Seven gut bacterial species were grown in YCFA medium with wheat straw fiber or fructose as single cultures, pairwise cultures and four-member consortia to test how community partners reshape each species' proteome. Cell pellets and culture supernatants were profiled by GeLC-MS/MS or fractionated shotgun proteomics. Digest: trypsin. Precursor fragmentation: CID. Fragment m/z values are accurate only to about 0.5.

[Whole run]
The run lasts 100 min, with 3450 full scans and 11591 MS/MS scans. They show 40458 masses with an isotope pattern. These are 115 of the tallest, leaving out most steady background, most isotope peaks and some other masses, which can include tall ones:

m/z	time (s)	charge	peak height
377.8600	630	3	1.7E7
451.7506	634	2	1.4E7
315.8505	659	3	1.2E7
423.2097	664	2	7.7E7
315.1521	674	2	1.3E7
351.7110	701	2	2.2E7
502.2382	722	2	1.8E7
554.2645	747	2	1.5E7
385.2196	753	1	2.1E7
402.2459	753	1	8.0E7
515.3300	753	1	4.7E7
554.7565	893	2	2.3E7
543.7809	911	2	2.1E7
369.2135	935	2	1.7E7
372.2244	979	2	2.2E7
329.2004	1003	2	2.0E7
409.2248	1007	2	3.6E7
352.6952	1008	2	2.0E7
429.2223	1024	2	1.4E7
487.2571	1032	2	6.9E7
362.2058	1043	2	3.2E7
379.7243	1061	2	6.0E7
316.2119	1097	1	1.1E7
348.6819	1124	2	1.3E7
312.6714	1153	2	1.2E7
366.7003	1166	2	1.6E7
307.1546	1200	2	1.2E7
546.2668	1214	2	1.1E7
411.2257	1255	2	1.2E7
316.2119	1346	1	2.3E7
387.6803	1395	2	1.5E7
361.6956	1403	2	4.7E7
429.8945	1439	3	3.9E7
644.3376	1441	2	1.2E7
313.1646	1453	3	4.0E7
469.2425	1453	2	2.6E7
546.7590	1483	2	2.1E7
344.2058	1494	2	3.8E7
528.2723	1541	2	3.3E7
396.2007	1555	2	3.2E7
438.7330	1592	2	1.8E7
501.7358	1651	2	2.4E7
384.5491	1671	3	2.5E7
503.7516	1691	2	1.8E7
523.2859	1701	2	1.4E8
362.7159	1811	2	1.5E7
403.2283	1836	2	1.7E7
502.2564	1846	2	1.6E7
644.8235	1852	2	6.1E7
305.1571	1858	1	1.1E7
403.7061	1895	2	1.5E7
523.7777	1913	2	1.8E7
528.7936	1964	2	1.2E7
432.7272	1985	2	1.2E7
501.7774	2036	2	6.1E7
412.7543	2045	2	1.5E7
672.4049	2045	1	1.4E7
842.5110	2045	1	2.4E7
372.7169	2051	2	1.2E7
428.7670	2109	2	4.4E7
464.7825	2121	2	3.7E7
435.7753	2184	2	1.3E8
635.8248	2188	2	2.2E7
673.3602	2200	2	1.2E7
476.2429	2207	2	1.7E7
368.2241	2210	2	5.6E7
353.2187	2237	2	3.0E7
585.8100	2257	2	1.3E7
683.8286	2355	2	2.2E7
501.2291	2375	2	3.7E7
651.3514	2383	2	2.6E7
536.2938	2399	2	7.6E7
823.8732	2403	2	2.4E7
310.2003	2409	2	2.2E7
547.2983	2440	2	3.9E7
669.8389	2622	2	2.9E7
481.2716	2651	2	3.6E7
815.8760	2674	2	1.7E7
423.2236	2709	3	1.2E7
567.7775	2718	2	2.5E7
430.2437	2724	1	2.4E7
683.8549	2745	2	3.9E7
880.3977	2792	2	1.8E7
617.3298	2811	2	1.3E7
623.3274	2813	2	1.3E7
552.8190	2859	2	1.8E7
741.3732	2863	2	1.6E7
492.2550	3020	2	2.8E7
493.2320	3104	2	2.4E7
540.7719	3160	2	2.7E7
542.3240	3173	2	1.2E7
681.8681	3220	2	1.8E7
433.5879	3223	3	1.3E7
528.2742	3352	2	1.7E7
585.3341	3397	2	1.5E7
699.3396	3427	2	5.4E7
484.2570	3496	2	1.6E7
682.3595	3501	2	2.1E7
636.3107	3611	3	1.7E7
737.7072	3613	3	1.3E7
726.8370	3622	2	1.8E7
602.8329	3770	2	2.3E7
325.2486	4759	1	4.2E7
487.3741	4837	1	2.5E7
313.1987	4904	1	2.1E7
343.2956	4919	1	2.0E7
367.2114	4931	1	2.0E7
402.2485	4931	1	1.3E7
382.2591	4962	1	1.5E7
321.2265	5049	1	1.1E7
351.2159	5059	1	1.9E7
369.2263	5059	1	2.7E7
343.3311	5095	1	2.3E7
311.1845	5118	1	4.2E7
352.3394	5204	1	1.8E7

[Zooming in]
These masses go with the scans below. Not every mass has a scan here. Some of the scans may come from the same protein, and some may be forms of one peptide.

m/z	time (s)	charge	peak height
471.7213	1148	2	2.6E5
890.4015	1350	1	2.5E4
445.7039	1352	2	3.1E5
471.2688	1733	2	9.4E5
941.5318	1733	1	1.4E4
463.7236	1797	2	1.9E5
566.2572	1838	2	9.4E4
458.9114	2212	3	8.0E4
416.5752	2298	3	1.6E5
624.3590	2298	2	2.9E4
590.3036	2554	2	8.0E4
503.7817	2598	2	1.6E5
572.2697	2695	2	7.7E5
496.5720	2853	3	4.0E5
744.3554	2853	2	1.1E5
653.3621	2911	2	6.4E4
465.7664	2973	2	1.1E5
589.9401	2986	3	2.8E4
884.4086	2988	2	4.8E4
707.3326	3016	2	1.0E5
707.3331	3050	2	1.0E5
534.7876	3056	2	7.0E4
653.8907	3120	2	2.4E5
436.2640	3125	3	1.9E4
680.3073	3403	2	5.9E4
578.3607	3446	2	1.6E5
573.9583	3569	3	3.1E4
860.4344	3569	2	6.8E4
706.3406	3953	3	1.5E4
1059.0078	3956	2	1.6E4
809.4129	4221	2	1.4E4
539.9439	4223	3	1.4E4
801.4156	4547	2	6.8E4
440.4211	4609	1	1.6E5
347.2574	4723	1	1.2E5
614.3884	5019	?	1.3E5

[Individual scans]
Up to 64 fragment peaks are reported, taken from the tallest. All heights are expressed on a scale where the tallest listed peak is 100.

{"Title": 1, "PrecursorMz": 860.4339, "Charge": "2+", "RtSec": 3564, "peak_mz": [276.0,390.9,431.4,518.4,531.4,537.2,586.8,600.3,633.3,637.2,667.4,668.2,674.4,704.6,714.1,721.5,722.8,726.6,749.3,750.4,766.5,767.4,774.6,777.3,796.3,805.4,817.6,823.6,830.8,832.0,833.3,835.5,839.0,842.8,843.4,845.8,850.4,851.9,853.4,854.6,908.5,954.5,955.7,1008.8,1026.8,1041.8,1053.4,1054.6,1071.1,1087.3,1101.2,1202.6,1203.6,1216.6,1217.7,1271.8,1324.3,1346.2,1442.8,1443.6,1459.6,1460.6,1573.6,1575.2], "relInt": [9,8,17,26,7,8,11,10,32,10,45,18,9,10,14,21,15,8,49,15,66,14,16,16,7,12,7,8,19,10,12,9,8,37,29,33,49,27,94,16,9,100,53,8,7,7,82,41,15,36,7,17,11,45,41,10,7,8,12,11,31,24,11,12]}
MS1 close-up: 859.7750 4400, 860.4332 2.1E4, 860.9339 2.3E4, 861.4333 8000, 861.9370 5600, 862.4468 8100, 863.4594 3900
Fragment ions:
431.4: y4
518.4: y5 +S
633.3: y6 +D
796.3: y7 +Y
853.4: y8 +G
954.5: y9 +T
1053.4: y10 +V
1216.6: y11 +Y
667.4: b5
766.5: b6 +V
1202.6: b10
1459.6: b13 +SGI
1573.6: b14 +N
835.5: y8-H2O
749.3: b6-NH3
1442.8: b13-NH3
750.4: b6-NH3 isotope
767.4: b6 isotope
955.7: y9 isotope
1054.6: y10 isotope
1203.6: b10 isotope
1217.7: y11 isotope
1460.6: b13 isotope
Plausible peptides:
1. LYNLYVTGYDSGINK	0.99

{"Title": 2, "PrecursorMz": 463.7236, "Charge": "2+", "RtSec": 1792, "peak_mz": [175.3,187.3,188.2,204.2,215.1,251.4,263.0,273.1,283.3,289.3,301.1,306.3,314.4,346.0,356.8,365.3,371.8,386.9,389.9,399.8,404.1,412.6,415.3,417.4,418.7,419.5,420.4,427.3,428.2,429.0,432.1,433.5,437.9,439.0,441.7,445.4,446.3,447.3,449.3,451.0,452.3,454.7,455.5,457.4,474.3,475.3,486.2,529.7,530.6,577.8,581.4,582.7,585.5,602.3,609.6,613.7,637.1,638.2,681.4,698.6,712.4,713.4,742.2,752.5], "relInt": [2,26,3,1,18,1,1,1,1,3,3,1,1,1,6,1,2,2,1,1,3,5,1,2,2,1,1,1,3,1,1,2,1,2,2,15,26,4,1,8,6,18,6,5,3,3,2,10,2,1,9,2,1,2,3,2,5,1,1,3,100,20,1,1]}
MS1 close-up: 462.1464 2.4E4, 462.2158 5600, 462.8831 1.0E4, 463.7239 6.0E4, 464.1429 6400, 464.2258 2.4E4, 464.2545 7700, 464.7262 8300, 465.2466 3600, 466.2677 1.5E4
Fragment ions:
289.3: y2 +NR
452.3: y3 +Y
581.4: y4 +E
712.4: y5 +M
356.8: y5++
215.1: b2 +TI
475.3: b4 +ME
457.4: b4-H2O
187.3: a2
454.7: precursor-H2O++
713.4: y5 isotope
Plausible peptides:
1. TIMEYNR	0.95

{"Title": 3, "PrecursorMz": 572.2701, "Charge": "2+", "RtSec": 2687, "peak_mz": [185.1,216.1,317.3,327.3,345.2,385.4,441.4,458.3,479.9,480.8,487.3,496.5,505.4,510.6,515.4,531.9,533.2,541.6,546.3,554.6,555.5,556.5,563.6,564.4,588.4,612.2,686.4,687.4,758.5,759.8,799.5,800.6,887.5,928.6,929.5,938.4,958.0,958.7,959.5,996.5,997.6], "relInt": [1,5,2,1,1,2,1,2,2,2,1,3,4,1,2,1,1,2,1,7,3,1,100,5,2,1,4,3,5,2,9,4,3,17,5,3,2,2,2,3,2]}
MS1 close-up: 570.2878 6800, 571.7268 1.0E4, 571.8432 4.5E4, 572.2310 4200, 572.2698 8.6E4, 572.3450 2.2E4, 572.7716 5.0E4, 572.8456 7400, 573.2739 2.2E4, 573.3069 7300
Fragment ions:
686.4: y5
799.5: y6 +L
928.6: y7 +E
515.4: y8++ +T
216.1: b2 +NT
458.3: b4 +EL
687.4: b6 +ND
997.6: b8 +FY
563.6: precursor-H2O++
800.6: y6 isotope
929.5: y7 isotope
Plausible peptides:
1. NTELNDFYK	0.99

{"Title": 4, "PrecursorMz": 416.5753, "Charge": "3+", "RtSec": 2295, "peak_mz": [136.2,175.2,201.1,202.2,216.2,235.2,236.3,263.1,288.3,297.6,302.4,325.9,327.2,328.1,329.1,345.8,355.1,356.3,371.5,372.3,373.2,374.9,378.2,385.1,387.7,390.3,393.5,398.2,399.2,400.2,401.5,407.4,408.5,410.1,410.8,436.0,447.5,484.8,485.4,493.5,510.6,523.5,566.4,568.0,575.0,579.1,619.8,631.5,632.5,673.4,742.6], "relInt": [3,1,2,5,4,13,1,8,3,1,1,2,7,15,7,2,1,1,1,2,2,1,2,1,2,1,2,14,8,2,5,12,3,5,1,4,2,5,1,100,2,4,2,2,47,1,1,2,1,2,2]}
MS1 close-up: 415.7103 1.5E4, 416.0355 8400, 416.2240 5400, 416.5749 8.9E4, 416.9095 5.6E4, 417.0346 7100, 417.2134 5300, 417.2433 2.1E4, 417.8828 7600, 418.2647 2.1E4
Fragment ions:
288.3: y2 +LR
401.5: y3 +I
436.0: y7++
493.5: y8++ +D
575.0: y9++ +Y
263.1: b2 +VY
235.2: a2
136.2: imm. Y
Plausible peptides:
1. VYDKVNQILR	0.99

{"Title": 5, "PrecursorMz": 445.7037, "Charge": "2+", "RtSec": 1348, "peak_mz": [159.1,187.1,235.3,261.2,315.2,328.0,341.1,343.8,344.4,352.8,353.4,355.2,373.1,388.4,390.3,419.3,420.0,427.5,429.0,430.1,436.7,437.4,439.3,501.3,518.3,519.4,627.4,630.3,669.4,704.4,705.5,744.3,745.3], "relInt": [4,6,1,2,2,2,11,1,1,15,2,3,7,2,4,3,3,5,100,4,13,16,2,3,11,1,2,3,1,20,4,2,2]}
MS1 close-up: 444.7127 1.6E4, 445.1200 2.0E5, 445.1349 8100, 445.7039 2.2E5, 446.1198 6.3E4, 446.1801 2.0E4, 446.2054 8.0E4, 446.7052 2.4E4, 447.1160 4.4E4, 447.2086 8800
Fragment ions:
261.2: y2 +NK
390.3: y3 +E
518.3: y4 +Q
704.4: y5 +W
352.8: y5++
187.1: b2 +DA
373.1: b3 +W
630.3: b5 +QE
355.2: b3-H2O
436.7: precursor-H2O++
519.4: y4 isotope
705.5: y5 isotope
Plausible peptides:
1. DAWQENK	0.99

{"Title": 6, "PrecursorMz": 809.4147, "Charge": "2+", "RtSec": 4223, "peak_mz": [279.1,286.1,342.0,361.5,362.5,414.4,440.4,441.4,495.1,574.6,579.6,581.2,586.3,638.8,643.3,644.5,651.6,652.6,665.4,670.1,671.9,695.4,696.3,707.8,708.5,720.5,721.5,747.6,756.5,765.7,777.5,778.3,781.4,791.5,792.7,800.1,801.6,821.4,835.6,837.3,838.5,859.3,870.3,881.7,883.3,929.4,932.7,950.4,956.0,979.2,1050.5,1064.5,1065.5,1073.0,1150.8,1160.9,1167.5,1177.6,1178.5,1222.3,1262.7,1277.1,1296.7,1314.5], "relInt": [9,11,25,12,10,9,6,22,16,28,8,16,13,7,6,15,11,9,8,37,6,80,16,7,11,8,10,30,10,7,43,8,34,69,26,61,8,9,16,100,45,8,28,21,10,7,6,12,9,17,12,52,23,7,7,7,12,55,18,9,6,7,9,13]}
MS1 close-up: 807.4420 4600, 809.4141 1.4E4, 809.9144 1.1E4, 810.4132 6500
Fragment ions:
708.5: y5
837.3: y6 +E
950.4: y7 +L
1064.5: y8 +N
1177.6: y9 +L
638.8: y10++ +V
695.4: y11++ +L
342.0: b3 +DIL
441.4: b4 +V
781.4: b7 +LNL
1167.5: b10 +EEQ
1314.5: b11 +M(ox)
286.1: y2-H2O
1150.8: b10-NH3
1296.7: b11-H2O
800.1: precursor-H2O++
1065.5: y8 isotope
1178.5: y9 isotope
Plausible peptides:
1. DILVLNLEEQM(ox)ER	0.99

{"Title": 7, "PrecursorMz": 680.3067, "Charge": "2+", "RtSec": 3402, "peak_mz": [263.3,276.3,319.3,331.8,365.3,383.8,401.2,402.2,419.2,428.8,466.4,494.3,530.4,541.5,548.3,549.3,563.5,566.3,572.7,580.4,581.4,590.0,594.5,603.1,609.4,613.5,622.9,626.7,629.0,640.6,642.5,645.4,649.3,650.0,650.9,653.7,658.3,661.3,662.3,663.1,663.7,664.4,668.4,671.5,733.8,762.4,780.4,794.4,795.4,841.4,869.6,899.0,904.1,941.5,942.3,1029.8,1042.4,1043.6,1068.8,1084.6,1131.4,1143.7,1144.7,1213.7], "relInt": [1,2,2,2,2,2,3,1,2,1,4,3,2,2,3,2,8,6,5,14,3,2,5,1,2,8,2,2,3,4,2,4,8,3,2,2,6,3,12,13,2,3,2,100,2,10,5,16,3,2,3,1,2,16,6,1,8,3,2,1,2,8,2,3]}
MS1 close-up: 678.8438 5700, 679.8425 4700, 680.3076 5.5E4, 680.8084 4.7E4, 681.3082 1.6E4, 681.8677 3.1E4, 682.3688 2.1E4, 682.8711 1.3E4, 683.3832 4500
Fragment ions:
319.3: y3 +GDK
466.4: y4 +F
580.4: y5 +N
794.4: y7 +DV
941.5: y8 +F
1042.4: y9 +T
1143.7: y10 +T
566.3: b5
780.4: b7 +DV
1213.7: b11
661.3: y6-H2O
662.3: y6-NH3
563.5: y10-H2O++
401.2: b4-H2O
548.3: b5-H2O
762.4: b7-H2O
671.5: precursor-H2O++
581.4: y5 isotope
795.4: y7 isotope
942.3: y8 isotope
1043.6: y9 isotope
1144.7: y10 isotope
Plausible peptides:
1. TDTTFDVNFGDK	0.99

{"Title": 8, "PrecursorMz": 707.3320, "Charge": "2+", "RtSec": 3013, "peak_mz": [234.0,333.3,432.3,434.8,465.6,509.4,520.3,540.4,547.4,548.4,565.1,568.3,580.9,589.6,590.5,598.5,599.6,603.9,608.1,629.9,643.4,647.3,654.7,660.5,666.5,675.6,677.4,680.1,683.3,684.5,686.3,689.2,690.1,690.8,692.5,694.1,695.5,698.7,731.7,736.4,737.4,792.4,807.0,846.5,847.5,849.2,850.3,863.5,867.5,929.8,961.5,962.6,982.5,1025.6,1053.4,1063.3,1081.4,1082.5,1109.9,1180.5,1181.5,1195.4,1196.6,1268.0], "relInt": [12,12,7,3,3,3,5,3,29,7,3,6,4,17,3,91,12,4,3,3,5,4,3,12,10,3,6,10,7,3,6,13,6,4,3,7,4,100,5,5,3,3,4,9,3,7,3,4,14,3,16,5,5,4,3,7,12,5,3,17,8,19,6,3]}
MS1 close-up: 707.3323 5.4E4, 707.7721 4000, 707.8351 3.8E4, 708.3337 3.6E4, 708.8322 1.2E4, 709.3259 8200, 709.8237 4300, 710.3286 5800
Fragment ions:
234.0: y2 +SK
333.3: y3 +V
432.3: y4 +V
547.4: y5 +D
660.5: y6 +I
846.5: y8 +DA
961.5: y9 +D
1195.4: y11 +SM(ox)
598.5: y11++
568.3: b5
683.3: b6 +D
867.5: b8 +AI
982.5: b9 +D
1081.4: b10 +V
1180.5: b11 +V
643.4: y6-NH3
589.6: y11-H2O++
736.4: b7-H2O
1063.3: b10-H2O
698.7: precursor-H2O++
548.4: y5 isotope
684.5: b6 isotope
737.4: b7-H2O isotope
847.5: y8 isotope
962.6: y9 isotope
1082.5: b10 isotope
1181.5: b11 isotope
1196.6: y11 isotope
Plausible peptides:
1. AFSM(ox)DDAIDVVSK	0.99

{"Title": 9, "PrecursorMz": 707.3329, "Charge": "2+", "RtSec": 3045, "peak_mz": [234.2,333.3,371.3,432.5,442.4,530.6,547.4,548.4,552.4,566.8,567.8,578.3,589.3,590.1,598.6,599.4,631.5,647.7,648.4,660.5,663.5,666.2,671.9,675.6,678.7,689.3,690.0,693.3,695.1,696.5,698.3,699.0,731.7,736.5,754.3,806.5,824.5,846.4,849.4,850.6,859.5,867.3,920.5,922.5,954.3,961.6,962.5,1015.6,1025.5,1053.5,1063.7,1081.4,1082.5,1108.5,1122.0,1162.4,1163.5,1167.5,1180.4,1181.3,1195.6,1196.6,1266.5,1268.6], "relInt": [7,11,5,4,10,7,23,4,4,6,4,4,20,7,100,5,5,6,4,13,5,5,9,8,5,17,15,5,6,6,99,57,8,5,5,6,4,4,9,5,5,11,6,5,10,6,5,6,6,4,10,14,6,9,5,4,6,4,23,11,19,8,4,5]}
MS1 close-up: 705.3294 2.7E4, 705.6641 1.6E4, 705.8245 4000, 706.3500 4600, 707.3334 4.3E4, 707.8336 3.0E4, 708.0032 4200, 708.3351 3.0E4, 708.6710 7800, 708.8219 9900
Same precursor as scan 8. The peaks in common include scan 8's y3, y4, y5, y6, y8, y9, y11 and y11++.
Fragment ions:
234.2: y2 +SK
333.3: y3 +V
432.5: y4 +V
547.4: y5 +D
660.5: y6 +I
846.4: y8 +DA
961.6: y9 +D
1108.5: y10 +M(ox)
1195.6: y11 +S
598.6: y11++
671.9: y12++ +F
754.3: b7
867.3: b8 +I
1081.4: b10 +DV
1180.4: b11 +V
589.3: y11-H2O++
849.4: b8-H2O
1063.7: b10-H2O
1053.5: a10
698.3: precursor-H2O++
548.4: y5 isotope
962.5: y9 isotope
1082.5: b10 isotope
1181.3: b11 isotope
1196.6: y11 isotope
Plausible peptides:
1. AFSM(ox)DDAIDVVSK	0.99

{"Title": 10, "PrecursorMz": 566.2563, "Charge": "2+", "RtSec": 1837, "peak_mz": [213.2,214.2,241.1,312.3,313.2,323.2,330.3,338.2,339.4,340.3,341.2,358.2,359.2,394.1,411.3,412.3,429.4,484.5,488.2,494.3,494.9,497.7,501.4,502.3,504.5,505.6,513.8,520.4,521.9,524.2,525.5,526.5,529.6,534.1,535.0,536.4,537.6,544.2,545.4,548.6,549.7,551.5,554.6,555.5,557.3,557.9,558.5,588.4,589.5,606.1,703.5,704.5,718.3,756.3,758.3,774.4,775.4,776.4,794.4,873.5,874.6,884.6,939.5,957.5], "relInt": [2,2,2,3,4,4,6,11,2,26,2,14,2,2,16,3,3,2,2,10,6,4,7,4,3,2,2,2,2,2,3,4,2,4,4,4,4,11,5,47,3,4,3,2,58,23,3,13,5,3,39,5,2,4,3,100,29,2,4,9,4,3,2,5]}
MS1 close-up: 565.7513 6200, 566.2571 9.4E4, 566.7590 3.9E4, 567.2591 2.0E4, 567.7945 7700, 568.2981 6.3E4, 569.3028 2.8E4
Fragment ions:
338.2: y2 +YR
501.4: y3 +Y
588.4: y4 +S
703.5: y5 +D
774.4: y6 +A
873.5: y7 +V
494.3: y9++ +GG
358.2: b5
429.4: b6 +A
544.2: b7 +D
794.4: b9 +SY
957.5: b10 +Y
241.1: b4-H2O
340.3: b5-H2O
411.3: b6-H2O
939.5: b10-H2O
330.3: a5
557.3: precursor-H2O++
359.2: b5 isotope
412.3: b6-H2O isotope
545.4: b7 isotope
589.5: y4 isotope
704.5: y5 isotope
775.4: y6 isotope
874.6: y7 isotope
Plausible peptides:
1. GSGGVADSYYR	0.99

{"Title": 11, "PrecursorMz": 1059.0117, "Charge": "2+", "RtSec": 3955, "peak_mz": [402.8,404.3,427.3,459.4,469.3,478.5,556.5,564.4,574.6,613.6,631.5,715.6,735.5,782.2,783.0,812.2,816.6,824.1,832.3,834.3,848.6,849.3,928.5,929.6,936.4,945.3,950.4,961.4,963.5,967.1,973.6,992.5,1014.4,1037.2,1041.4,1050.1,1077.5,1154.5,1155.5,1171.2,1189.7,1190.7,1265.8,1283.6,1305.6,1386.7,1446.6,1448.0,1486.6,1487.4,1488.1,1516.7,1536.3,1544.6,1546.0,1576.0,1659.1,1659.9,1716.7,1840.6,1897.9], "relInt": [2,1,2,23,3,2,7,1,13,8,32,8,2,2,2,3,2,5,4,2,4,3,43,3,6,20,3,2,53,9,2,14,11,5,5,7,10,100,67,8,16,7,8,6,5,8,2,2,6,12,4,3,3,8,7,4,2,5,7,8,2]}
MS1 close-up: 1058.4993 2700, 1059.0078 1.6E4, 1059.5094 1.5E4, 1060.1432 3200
Fragment ions:
459.4: y5
574.6: y6 +N(deam)
631.5: y7 +G
928.5: y10 +PSL
1154.5: y12 +PE
1283.6: y13 +E
1446.6: y14 +Y
1576.0: y15 +E
967.1: y18++ +DIE
963.5: b8
1189.7: b10 +PE
556.5: y6-H2O
613.6: y7-H2O
1265.8: y13-H2O
816.6: b7-H2O
945.3: b8-H2O
1050.1: precursor-H2O++
929.6: y10 isotope
1155.5: y12 isotope
1190.7: b10 isotope
Plausible peptides:
1. LADIEEYEPEPSLGN(deam)GGLGR	0.85

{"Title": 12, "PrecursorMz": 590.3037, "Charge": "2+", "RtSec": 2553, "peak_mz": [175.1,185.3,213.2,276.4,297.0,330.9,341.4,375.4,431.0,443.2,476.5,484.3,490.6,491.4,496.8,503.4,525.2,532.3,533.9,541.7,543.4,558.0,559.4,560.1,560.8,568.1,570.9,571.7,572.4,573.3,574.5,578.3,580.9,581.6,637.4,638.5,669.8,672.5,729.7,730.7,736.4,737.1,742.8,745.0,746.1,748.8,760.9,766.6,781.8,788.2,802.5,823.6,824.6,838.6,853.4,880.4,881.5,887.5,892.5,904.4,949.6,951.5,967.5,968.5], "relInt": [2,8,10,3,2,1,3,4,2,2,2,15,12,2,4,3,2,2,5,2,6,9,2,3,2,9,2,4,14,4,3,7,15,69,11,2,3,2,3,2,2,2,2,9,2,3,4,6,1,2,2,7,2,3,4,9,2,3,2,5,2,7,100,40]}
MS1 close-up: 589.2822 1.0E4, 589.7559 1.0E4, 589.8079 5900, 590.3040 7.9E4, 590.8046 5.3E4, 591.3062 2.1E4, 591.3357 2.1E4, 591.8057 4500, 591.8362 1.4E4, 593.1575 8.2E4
Fragment ions:
276.4: y2 +TR
375.4: y3 +V
490.6: y4 +D
637.4: y5 +F
766.6: y6 +E
823.6: y7 +G
880.4: y8 +G
967.5: y9 +S
484.3: y9++
533.9: y10++ +V
213.2: b2 +IV
543.4: b6
904.4: b9 +FDV
185.3: a2
581.6: precursor-H2O++
491.4: y4 isotope
638.5: y5 isotope
824.6: y7 isotope
881.5: y8 isotope
968.5: y9 isotope
Plausible peptides:
1. IVSGGEFDVTR	0.99

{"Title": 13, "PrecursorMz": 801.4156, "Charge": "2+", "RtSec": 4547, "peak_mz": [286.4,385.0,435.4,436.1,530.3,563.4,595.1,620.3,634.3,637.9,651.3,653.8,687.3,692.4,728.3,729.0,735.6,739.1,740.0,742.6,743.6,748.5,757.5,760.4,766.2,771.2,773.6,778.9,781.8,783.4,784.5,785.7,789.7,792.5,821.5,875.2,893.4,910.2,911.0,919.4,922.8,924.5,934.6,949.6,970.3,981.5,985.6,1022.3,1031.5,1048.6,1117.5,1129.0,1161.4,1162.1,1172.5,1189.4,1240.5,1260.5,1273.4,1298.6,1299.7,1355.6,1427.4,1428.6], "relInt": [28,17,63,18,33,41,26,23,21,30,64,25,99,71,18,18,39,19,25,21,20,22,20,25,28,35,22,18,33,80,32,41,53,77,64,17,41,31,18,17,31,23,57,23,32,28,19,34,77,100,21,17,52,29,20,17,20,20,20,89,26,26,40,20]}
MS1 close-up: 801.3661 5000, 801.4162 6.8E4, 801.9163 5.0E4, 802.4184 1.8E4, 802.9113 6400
Compared with scan 6, this peptide measures about 16.00 Da lighter. The peaks in common include that scan's b7. Moved by the same mass: that scan's y5 to 692.4, y6 to 821.5, y7 to 934.6, y8 to 1048.6, y9 to 1161.4.
Fragment ions:
435.4: y3 +MER
563.4: y4 +Q
692.4: y5 +E
821.5: y6 +E
934.6: y7 +L
1048.6: y8 +N
1161.4: y9 +L
1260.5: y10 +V
781.8: b7
792.5: precursor-H2O++
Plausible peptides:
1. DILVLNLEEQMER	0.99

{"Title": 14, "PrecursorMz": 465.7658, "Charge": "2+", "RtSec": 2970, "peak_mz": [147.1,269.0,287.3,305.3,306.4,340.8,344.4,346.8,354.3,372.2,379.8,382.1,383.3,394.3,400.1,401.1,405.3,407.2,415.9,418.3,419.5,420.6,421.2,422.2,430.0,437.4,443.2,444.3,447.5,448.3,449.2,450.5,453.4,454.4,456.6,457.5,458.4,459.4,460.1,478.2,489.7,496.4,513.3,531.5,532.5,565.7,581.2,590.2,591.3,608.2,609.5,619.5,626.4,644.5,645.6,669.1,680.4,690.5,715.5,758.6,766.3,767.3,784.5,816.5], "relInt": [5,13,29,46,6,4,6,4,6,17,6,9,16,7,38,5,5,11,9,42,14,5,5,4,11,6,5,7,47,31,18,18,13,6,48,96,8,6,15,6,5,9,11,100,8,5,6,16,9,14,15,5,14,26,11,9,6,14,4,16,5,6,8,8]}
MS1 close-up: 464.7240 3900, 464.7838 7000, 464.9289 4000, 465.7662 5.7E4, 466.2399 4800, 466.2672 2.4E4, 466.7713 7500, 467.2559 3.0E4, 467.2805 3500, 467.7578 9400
Fragment ions:
147.1: y1 +K
305.3: y3 +GT
418.3: y4 +L
531.5: y5 +L
644.5: y6 +I
758.6: y7 +N
379.8: y7++
400.1: b4
513.3: b5 +L
626.4: b6 +L
784.5: b8 +GT
383.3: b4-NH3
496.4: b5-NH3
609.5: b6-NH3
287.3: b3 or y3-H2O
456.6: precursor-H2O++
401.1: b4 isotope
419.5: y4 isotope
532.5: y5 isotope
645.6: y6 isotope
Plausible peptides:
1. N(deam)GNILLGTK	0.90

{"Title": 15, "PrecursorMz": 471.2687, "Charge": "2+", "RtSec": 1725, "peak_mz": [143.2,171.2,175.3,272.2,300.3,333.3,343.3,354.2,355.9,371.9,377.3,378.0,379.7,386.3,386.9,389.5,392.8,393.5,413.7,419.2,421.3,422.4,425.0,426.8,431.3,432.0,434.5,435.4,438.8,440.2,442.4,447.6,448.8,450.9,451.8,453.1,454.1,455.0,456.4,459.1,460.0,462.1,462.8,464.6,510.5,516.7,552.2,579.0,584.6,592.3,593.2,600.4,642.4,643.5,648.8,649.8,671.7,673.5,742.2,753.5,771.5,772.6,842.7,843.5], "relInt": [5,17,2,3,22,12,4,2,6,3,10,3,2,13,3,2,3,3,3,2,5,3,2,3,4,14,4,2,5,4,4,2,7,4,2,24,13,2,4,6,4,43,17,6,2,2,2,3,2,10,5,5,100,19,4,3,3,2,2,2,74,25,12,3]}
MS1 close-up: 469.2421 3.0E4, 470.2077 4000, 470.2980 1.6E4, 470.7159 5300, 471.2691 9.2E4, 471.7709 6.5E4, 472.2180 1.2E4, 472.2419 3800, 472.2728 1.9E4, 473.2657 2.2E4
Fragment ions:
333.3: y3 +GEK
642.4: y6 +PIV
771.5: y7 +E
386.3: y7++
842.7: y8 +A
171.2: b2 +VA
300.3: b3 +E
510.5: b5 +PI
753.5: y7-H2O
377.3: y7-H2O++
143.2: a2
272.2: a3
462.1: precursor-H2O++
643.5: y6 isotope
772.6: y7 isotope
843.5: y8 isotope
Plausible peptides:
1. VAEPIVGEK	0.98

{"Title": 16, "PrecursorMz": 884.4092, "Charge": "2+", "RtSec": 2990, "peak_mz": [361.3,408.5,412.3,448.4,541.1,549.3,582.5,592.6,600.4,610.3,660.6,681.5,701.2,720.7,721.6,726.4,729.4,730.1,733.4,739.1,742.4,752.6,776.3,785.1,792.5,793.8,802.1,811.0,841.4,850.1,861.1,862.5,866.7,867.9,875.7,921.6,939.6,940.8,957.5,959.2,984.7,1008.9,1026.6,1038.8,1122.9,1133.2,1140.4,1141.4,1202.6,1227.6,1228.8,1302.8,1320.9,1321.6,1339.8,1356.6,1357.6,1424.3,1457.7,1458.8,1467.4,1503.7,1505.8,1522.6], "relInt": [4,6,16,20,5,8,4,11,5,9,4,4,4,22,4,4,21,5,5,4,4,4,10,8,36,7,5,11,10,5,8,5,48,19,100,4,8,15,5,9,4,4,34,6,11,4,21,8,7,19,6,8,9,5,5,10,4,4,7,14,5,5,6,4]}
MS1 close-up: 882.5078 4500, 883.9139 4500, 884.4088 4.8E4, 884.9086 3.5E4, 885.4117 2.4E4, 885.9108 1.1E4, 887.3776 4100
Fragment ions:
361.3: y3 +LTK
448.4: y4 +S
549.3: y5 +T
792.5: y7 +DQ
939.6: y8 +F
1026.6: y9 +S
1227.6: y11 +SN
1356.6: y12 +E
1457.7: y13 +T
729.4: y13++
811.0: y14++ +Y
412.3: b3 +FYT
742.4: b6 +ESN
921.6: y8-H2O
610.3: b5-H2O
1202.6: b10-NH3
1503.7: b13-NH3
600.4: a5
875.7: precursor-H2O++
1228.8: y11 isotope
1357.6: y12 isotope
Plausible peptides:
1. FYTESNSFDQTSLTK	0.99

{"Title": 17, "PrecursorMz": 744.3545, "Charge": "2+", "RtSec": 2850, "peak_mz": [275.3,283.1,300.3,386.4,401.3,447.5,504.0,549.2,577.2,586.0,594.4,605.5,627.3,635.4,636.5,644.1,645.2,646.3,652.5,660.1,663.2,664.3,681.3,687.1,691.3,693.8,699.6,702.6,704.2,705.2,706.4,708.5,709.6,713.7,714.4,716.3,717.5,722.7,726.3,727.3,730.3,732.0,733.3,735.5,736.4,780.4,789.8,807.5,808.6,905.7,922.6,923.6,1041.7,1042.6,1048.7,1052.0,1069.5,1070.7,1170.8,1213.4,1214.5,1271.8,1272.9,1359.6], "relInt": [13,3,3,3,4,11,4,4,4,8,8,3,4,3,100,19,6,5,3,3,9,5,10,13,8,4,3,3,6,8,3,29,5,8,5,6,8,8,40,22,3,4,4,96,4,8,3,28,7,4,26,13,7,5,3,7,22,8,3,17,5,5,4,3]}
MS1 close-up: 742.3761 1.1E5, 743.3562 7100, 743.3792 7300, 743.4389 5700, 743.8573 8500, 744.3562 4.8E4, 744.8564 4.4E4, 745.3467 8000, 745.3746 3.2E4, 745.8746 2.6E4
Against scan 7, the neutral mass is about 128.10 Da heavier. Recurring here: that scan's b7 and b11. Shifted by that mass: that scan's y3 to 447.5 (y4 here), y4 to 594.4 (y5 here), y5 to 708.5 (y6 here), y7 to 922.6 (y8 here), y8 to 1069.5 (y9 here).
Fragment ions:
275.3: y2 +KK
447.5: y4 +GD
594.4: y5 +F
708.5: y6 +N
807.5: y7 +V
922.6: y8 +D
1069.5: y9 +F
1170.8: y10 +T
586.0: y10++
1271.8: y11 +T
636.5: y11++
681.3: b6
780.4: b7 +V
1041.7: b9 +NF
1213.4: b11 +GD
691.3: y6-NH3
300.3: b3-H2O
401.3: b4-H2O
663.2: b6-H2O or b12-NH3++
735.5: precursor-H2O++
709.6: y6 isotope
808.6: y7 isotope
923.6: y8 isotope
1042.6: b9 isotope
1070.7: y9 isotope
1214.5: b11 isotope
1272.9: y11 isotope
Plausible peptides:
1. TDTTFDVNFGDKK	0.99

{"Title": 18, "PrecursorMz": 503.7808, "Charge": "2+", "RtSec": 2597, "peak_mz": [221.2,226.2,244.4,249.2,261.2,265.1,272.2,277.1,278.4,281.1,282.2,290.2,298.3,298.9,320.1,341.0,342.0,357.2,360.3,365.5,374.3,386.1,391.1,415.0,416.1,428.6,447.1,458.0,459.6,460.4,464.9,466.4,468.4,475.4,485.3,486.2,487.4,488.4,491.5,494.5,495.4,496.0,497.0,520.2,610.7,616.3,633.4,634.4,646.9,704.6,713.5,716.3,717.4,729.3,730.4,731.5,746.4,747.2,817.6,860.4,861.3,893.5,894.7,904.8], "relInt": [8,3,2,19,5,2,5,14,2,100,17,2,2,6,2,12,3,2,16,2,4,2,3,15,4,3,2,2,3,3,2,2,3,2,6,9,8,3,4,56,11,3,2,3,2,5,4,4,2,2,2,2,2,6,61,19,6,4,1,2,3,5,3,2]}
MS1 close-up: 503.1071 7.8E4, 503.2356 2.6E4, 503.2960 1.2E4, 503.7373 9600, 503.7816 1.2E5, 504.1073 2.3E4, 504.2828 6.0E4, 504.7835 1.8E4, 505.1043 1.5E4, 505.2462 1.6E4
Fragment ions:
261.2: y2 +NK
730.4: y6
893.5: y7 +Y
277.1: b2 +LY
520.2: b4 +NE
633.4: b5 +L
746.4: b6 +L
729.3: b6-NH3
249.2: a2
494.5: precursor-H2O++
731.5: y6 isotope
894.7: y7 isotope
Plausible peptides:
1. LYNELLNK	0.99

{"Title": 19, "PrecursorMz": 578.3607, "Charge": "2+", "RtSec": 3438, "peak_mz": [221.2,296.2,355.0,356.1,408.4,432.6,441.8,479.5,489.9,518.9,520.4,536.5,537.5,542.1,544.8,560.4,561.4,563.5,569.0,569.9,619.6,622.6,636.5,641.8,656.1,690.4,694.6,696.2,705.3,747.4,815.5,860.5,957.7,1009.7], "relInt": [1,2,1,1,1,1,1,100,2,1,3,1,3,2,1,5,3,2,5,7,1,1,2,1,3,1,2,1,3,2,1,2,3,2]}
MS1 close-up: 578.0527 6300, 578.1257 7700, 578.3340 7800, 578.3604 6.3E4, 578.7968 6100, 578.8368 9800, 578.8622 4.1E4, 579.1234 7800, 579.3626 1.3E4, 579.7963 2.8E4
Fragment ions:
957.7: y8
479.5: y8++
296.2: b3 +VVP
537.5: b5 +QL
636.5: b6 +V
Plausible peptides:
1. VVPQLVPYIK	0.70

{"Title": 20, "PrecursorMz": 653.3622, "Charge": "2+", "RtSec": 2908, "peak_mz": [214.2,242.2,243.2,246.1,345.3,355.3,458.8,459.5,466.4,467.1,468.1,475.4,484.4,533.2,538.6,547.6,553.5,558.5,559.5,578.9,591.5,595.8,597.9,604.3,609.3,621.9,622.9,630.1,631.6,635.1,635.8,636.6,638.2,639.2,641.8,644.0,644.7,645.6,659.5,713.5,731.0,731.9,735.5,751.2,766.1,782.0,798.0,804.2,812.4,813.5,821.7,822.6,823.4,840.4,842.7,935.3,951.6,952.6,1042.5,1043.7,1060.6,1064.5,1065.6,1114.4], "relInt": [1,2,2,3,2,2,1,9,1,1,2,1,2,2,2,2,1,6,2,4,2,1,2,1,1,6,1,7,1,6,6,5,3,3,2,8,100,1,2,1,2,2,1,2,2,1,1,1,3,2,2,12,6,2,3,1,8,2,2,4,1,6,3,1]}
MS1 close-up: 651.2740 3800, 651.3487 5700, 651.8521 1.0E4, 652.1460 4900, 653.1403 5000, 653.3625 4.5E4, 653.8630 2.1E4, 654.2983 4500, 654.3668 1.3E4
Fragment ions:
246.1: y2 +AR
345.3: y3 +V
459.5: y4 +N
558.5: y5 +V
822.6: y7 +YT
951.6: y8 +E
1064.5: y9 +I
355.3: b3 +QII
1043.7: b9-NH3
644.7: precursor-H2O++
559.5: y5 isotope
823.4: y7 isotope
952.6: y8 isotope
1065.6: y9 isotope
Plausible peptides:
1. QIIEYTVNVAR	0.99

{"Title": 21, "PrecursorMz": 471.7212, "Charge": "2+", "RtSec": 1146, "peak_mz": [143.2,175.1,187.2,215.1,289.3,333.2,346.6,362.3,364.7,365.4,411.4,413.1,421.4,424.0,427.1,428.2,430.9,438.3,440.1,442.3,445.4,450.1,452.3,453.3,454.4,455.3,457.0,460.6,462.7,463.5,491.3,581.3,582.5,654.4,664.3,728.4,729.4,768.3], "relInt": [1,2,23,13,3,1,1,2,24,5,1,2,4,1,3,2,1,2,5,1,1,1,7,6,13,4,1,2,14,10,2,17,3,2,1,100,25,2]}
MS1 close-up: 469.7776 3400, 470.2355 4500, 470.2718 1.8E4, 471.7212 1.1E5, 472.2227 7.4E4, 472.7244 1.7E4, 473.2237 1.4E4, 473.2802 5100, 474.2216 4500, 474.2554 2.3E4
Relative to scan 2, this peptide measures about 16.00 Da heavier. Recurring here: that scan's b2, y2, y3 and y4. Moved by the same mass, divided by the ion's charge: scan 2's b4 to 491.3, y5 to 728.4, y5++ to 364.7.
Fragment ions:
289.3: y2 +NR
452.3: y3 +Y
581.3: y4 +E
728.4: y5 +M(ox)
364.7: y5++
421.4: y6++ +I
215.1: b2 +TI
362.3: b3 +M(ox)
491.3: b4 +E
654.4: b5 +Y
187.2: a2
462.7: precursor-H2O++
582.5: y4 isotope
729.4: y5 isotope
Plausible peptides:
1. TIM(ox)EYNR	0.99

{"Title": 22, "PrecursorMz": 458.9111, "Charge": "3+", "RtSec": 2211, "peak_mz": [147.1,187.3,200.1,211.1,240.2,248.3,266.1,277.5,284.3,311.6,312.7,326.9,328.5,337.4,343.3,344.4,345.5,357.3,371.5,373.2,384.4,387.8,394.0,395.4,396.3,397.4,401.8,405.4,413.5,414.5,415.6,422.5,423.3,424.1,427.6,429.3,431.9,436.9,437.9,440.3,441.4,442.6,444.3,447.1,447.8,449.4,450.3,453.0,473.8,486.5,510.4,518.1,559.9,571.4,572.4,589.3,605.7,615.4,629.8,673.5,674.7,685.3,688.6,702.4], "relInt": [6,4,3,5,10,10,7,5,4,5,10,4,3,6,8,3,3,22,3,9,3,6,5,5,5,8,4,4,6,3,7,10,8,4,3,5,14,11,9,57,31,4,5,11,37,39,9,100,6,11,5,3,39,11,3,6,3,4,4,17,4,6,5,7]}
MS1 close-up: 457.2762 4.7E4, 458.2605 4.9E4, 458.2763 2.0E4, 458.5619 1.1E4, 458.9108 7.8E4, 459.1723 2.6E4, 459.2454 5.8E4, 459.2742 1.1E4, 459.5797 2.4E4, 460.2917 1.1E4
Fragment ions:
147.1: y1 +K
284.3: y2 +H
397.4: y3 +I
510.4: y4 +I
673.5: y5 +Y
486.5: y8++ +NAL
559.9: y9++ +M(ox)
518.1: b4
589.3: b5 +A
702.4: b6 +L
240.2: b2-NH3
453.0: precursor-H2O+++
Plausible peptides:
1. QQM(ox)NALYIIHK	0.99

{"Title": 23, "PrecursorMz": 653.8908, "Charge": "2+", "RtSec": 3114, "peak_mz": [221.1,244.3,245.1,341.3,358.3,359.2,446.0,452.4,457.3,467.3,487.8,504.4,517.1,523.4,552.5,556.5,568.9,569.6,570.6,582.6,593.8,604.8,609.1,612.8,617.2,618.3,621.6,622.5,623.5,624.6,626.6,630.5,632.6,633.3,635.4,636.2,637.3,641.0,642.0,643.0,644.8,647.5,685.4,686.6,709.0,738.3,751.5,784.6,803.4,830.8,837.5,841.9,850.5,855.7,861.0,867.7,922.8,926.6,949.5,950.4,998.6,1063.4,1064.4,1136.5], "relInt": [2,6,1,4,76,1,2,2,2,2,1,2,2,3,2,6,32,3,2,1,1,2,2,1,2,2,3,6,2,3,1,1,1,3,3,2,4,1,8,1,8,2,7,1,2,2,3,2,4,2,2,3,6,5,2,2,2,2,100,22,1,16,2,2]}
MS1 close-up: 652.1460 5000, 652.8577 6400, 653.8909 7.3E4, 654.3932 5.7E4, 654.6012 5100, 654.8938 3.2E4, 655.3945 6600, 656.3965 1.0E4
Fragment ions:
244.3: y2 +PK
358.3: y3 +N
457.3: y4 +V
556.5: y5 +V
685.4: y6 +E
855.7: y8 +AV
568.9: y11++ +PLA
452.4: b5
523.4: b6 +A
622.5: b7 +V
751.5: b8 +E
850.5: b9 +V
949.5: b10 +V
1063.4: b11 +N
341.3: y3-NH3
837.5: y8-H2O
644.8: precursor-H2O++
359.2: y3 isotope
623.5: b7 isotope
950.4: b10 isotope
1064.4: b11 isotope
Plausible peptides:
1. VAPLAAVEVVNPK	0.99

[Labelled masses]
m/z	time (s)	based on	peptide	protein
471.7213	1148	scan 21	TIM(ox)EYNR	Alpha-1,4 glucan phosphorylase (A0A1M6D8T3)
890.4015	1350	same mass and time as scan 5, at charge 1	DAWQENK	Alpha-1,4 glucan phosphorylase (A0A1M6D8T3)
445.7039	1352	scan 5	DAWQENK	Alpha-1,4 glucan phosphorylase (A0A1M6D8T3)
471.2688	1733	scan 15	VAEPIVGEK	Alpha-1,4 glucan phosphorylase (A0A1M6D8T3)
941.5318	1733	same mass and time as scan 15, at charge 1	VAEPIVGEK	Alpha-1,4 glucan phosphorylase (A0A1M6D8T3)
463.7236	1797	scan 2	TIMEYNR	Alpha-1,4 glucan phosphorylase (A0A1M6D8T3)
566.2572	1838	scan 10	GSGGVADSYYR	Uncharacterized protein (A0A1M5ZW32)
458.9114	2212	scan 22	QQM(ox)NALYIIHK	Alpha-1,4 glucan phosphorylase (A0A1M6D8T3)
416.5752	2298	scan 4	VYDKVNQILR	Alpha-1,4 glucan phosphorylase (A0A1M6D8T3)
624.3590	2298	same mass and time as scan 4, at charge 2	VYDKVNQILR	Alpha-1,4 glucan phosphorylase (A0A1M6D8T3)
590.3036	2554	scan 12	IVSGGEFDVTR	DNA topoisomerase (ATP-hydrolyzing) (A0A1M5ZFU7)
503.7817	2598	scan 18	LYNELLNK	Alpha-1,4 glucan phosphorylase (A0A1M6D8T3)
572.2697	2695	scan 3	NTELNDFYK	Alpha-1,4 glucan phosphorylase (A0A1M6D8T3)
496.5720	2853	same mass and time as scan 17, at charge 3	TDTTFDVNFGDKK	Alpha-1,4 glucan phosphorylase (A0A1M6D8T3)
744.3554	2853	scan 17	TDTTFDVNFGDKK	Alpha-1,4 glucan phosphorylase (A0A1M6D8T3)
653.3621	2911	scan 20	QIIEYTVNVAR	Phosphate butyryltransferase (A0A1M5ZRP5)
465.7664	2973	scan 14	N(deam)GNILLGTK	Phosphate butyryltransferase (A0A1M5ZRP5)
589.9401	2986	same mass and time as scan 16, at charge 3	FYTESNSFDQTSLTK	Uncharacterized protein (A0A1M5ZW32)
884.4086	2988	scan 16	FYTESNSFDQTSLTK	Uncharacterized protein (A0A1M5ZW32)
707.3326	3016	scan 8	AFSM(ox)DDAIDVVSK	Alpha-1,4 glucan phosphorylase (A0A1M6D8T3)
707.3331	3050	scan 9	AFSM(ox)DDAIDVVSK	Alpha-1,4 glucan phosphorylase (A0A1M6D8T3)
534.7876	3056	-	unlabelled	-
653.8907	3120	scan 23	VAPLAAVEVVNPK	Phosphate butyryltransferase (A0A1M5ZRP5)
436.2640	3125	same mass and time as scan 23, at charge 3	VAPLAAVEVVNPK	Phosphate butyryltransferase (A0A1M5ZRP5)
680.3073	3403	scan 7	TDTTFDVNFGDK	Alpha-1,4 glucan phosphorylase (A0A1M6D8T3)
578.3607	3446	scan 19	VVPQLVPYIK (uncertain)	Alpha-1,4 glucan phosphorylase (A0A1M6D8T3), if the peptide is right
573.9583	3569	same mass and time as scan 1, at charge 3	LYNLYVTGYDSGINK	Alpha-1,4 glucan phosphorylase (A0A1M6D8T3)
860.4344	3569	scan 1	LYNLYVTGYDSGINK	Alpha-1,4 glucan phosphorylase (A0A1M6D8T3)
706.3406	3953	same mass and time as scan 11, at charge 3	LADIEEYEPEPSLGN(deam)GGLGR	Alpha-1,4 glucan phosphorylase (A0A1M6D8T3)
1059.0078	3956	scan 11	LADIEEYEPEPSLGN(deam)GGLGR	Alpha-1,4 glucan phosphorylase (A0A1M6D8T3)
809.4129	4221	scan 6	DILVLNLEEQM(ox)ER	Alpha-1,4 glucan phosphorylase (A0A1M6D8T3)
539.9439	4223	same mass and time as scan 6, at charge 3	DILVLNLEEQM(ox)ER	Alpha-1,4 glucan phosphorylase (A0A1M6D8T3)
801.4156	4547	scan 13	DILVLNLEEQMER	Alpha-1,4 glucan phosphorylase (A0A1M6D8T3)
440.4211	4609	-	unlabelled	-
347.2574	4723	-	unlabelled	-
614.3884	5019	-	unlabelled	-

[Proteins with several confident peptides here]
- Scans 1, 2, 3, 4, 5, 6, 7, 8, 9, 11, 13, 15, 17, 18, 21 and 22: 13 peptides of Alpha-1,4 glucan phosphorylase (SAMN02745229_03472, A0A1M6D8T3, Butyrivibrio fibrisolvens). These scans cover residues 8-20, 52-60, 84-93, 99-118, 160-166, 172-184, 189-203, 307-319, 403-411, 514-524, 700-707 and 755-761 of its 770 residues. Scan 19 may belong here too.
- Scans 10 and 16: 2 peptides of Uncharacterized protein (SAMN02745229_02765, A0A1M5ZW32, Butyrivibrio fibrisolvens). These scans cover residues 210-224 and 473-483 of its 533 residues.
- Scans 14, 20 and 23: 3 peptides of Phosphate butyryltransferase (SAMN02745229_02560, A0A1M5ZRP5, Butyrivibrio fibrisolvens). These scans cover residues 155-165, 174-186 and 266-274 of its 308 residues.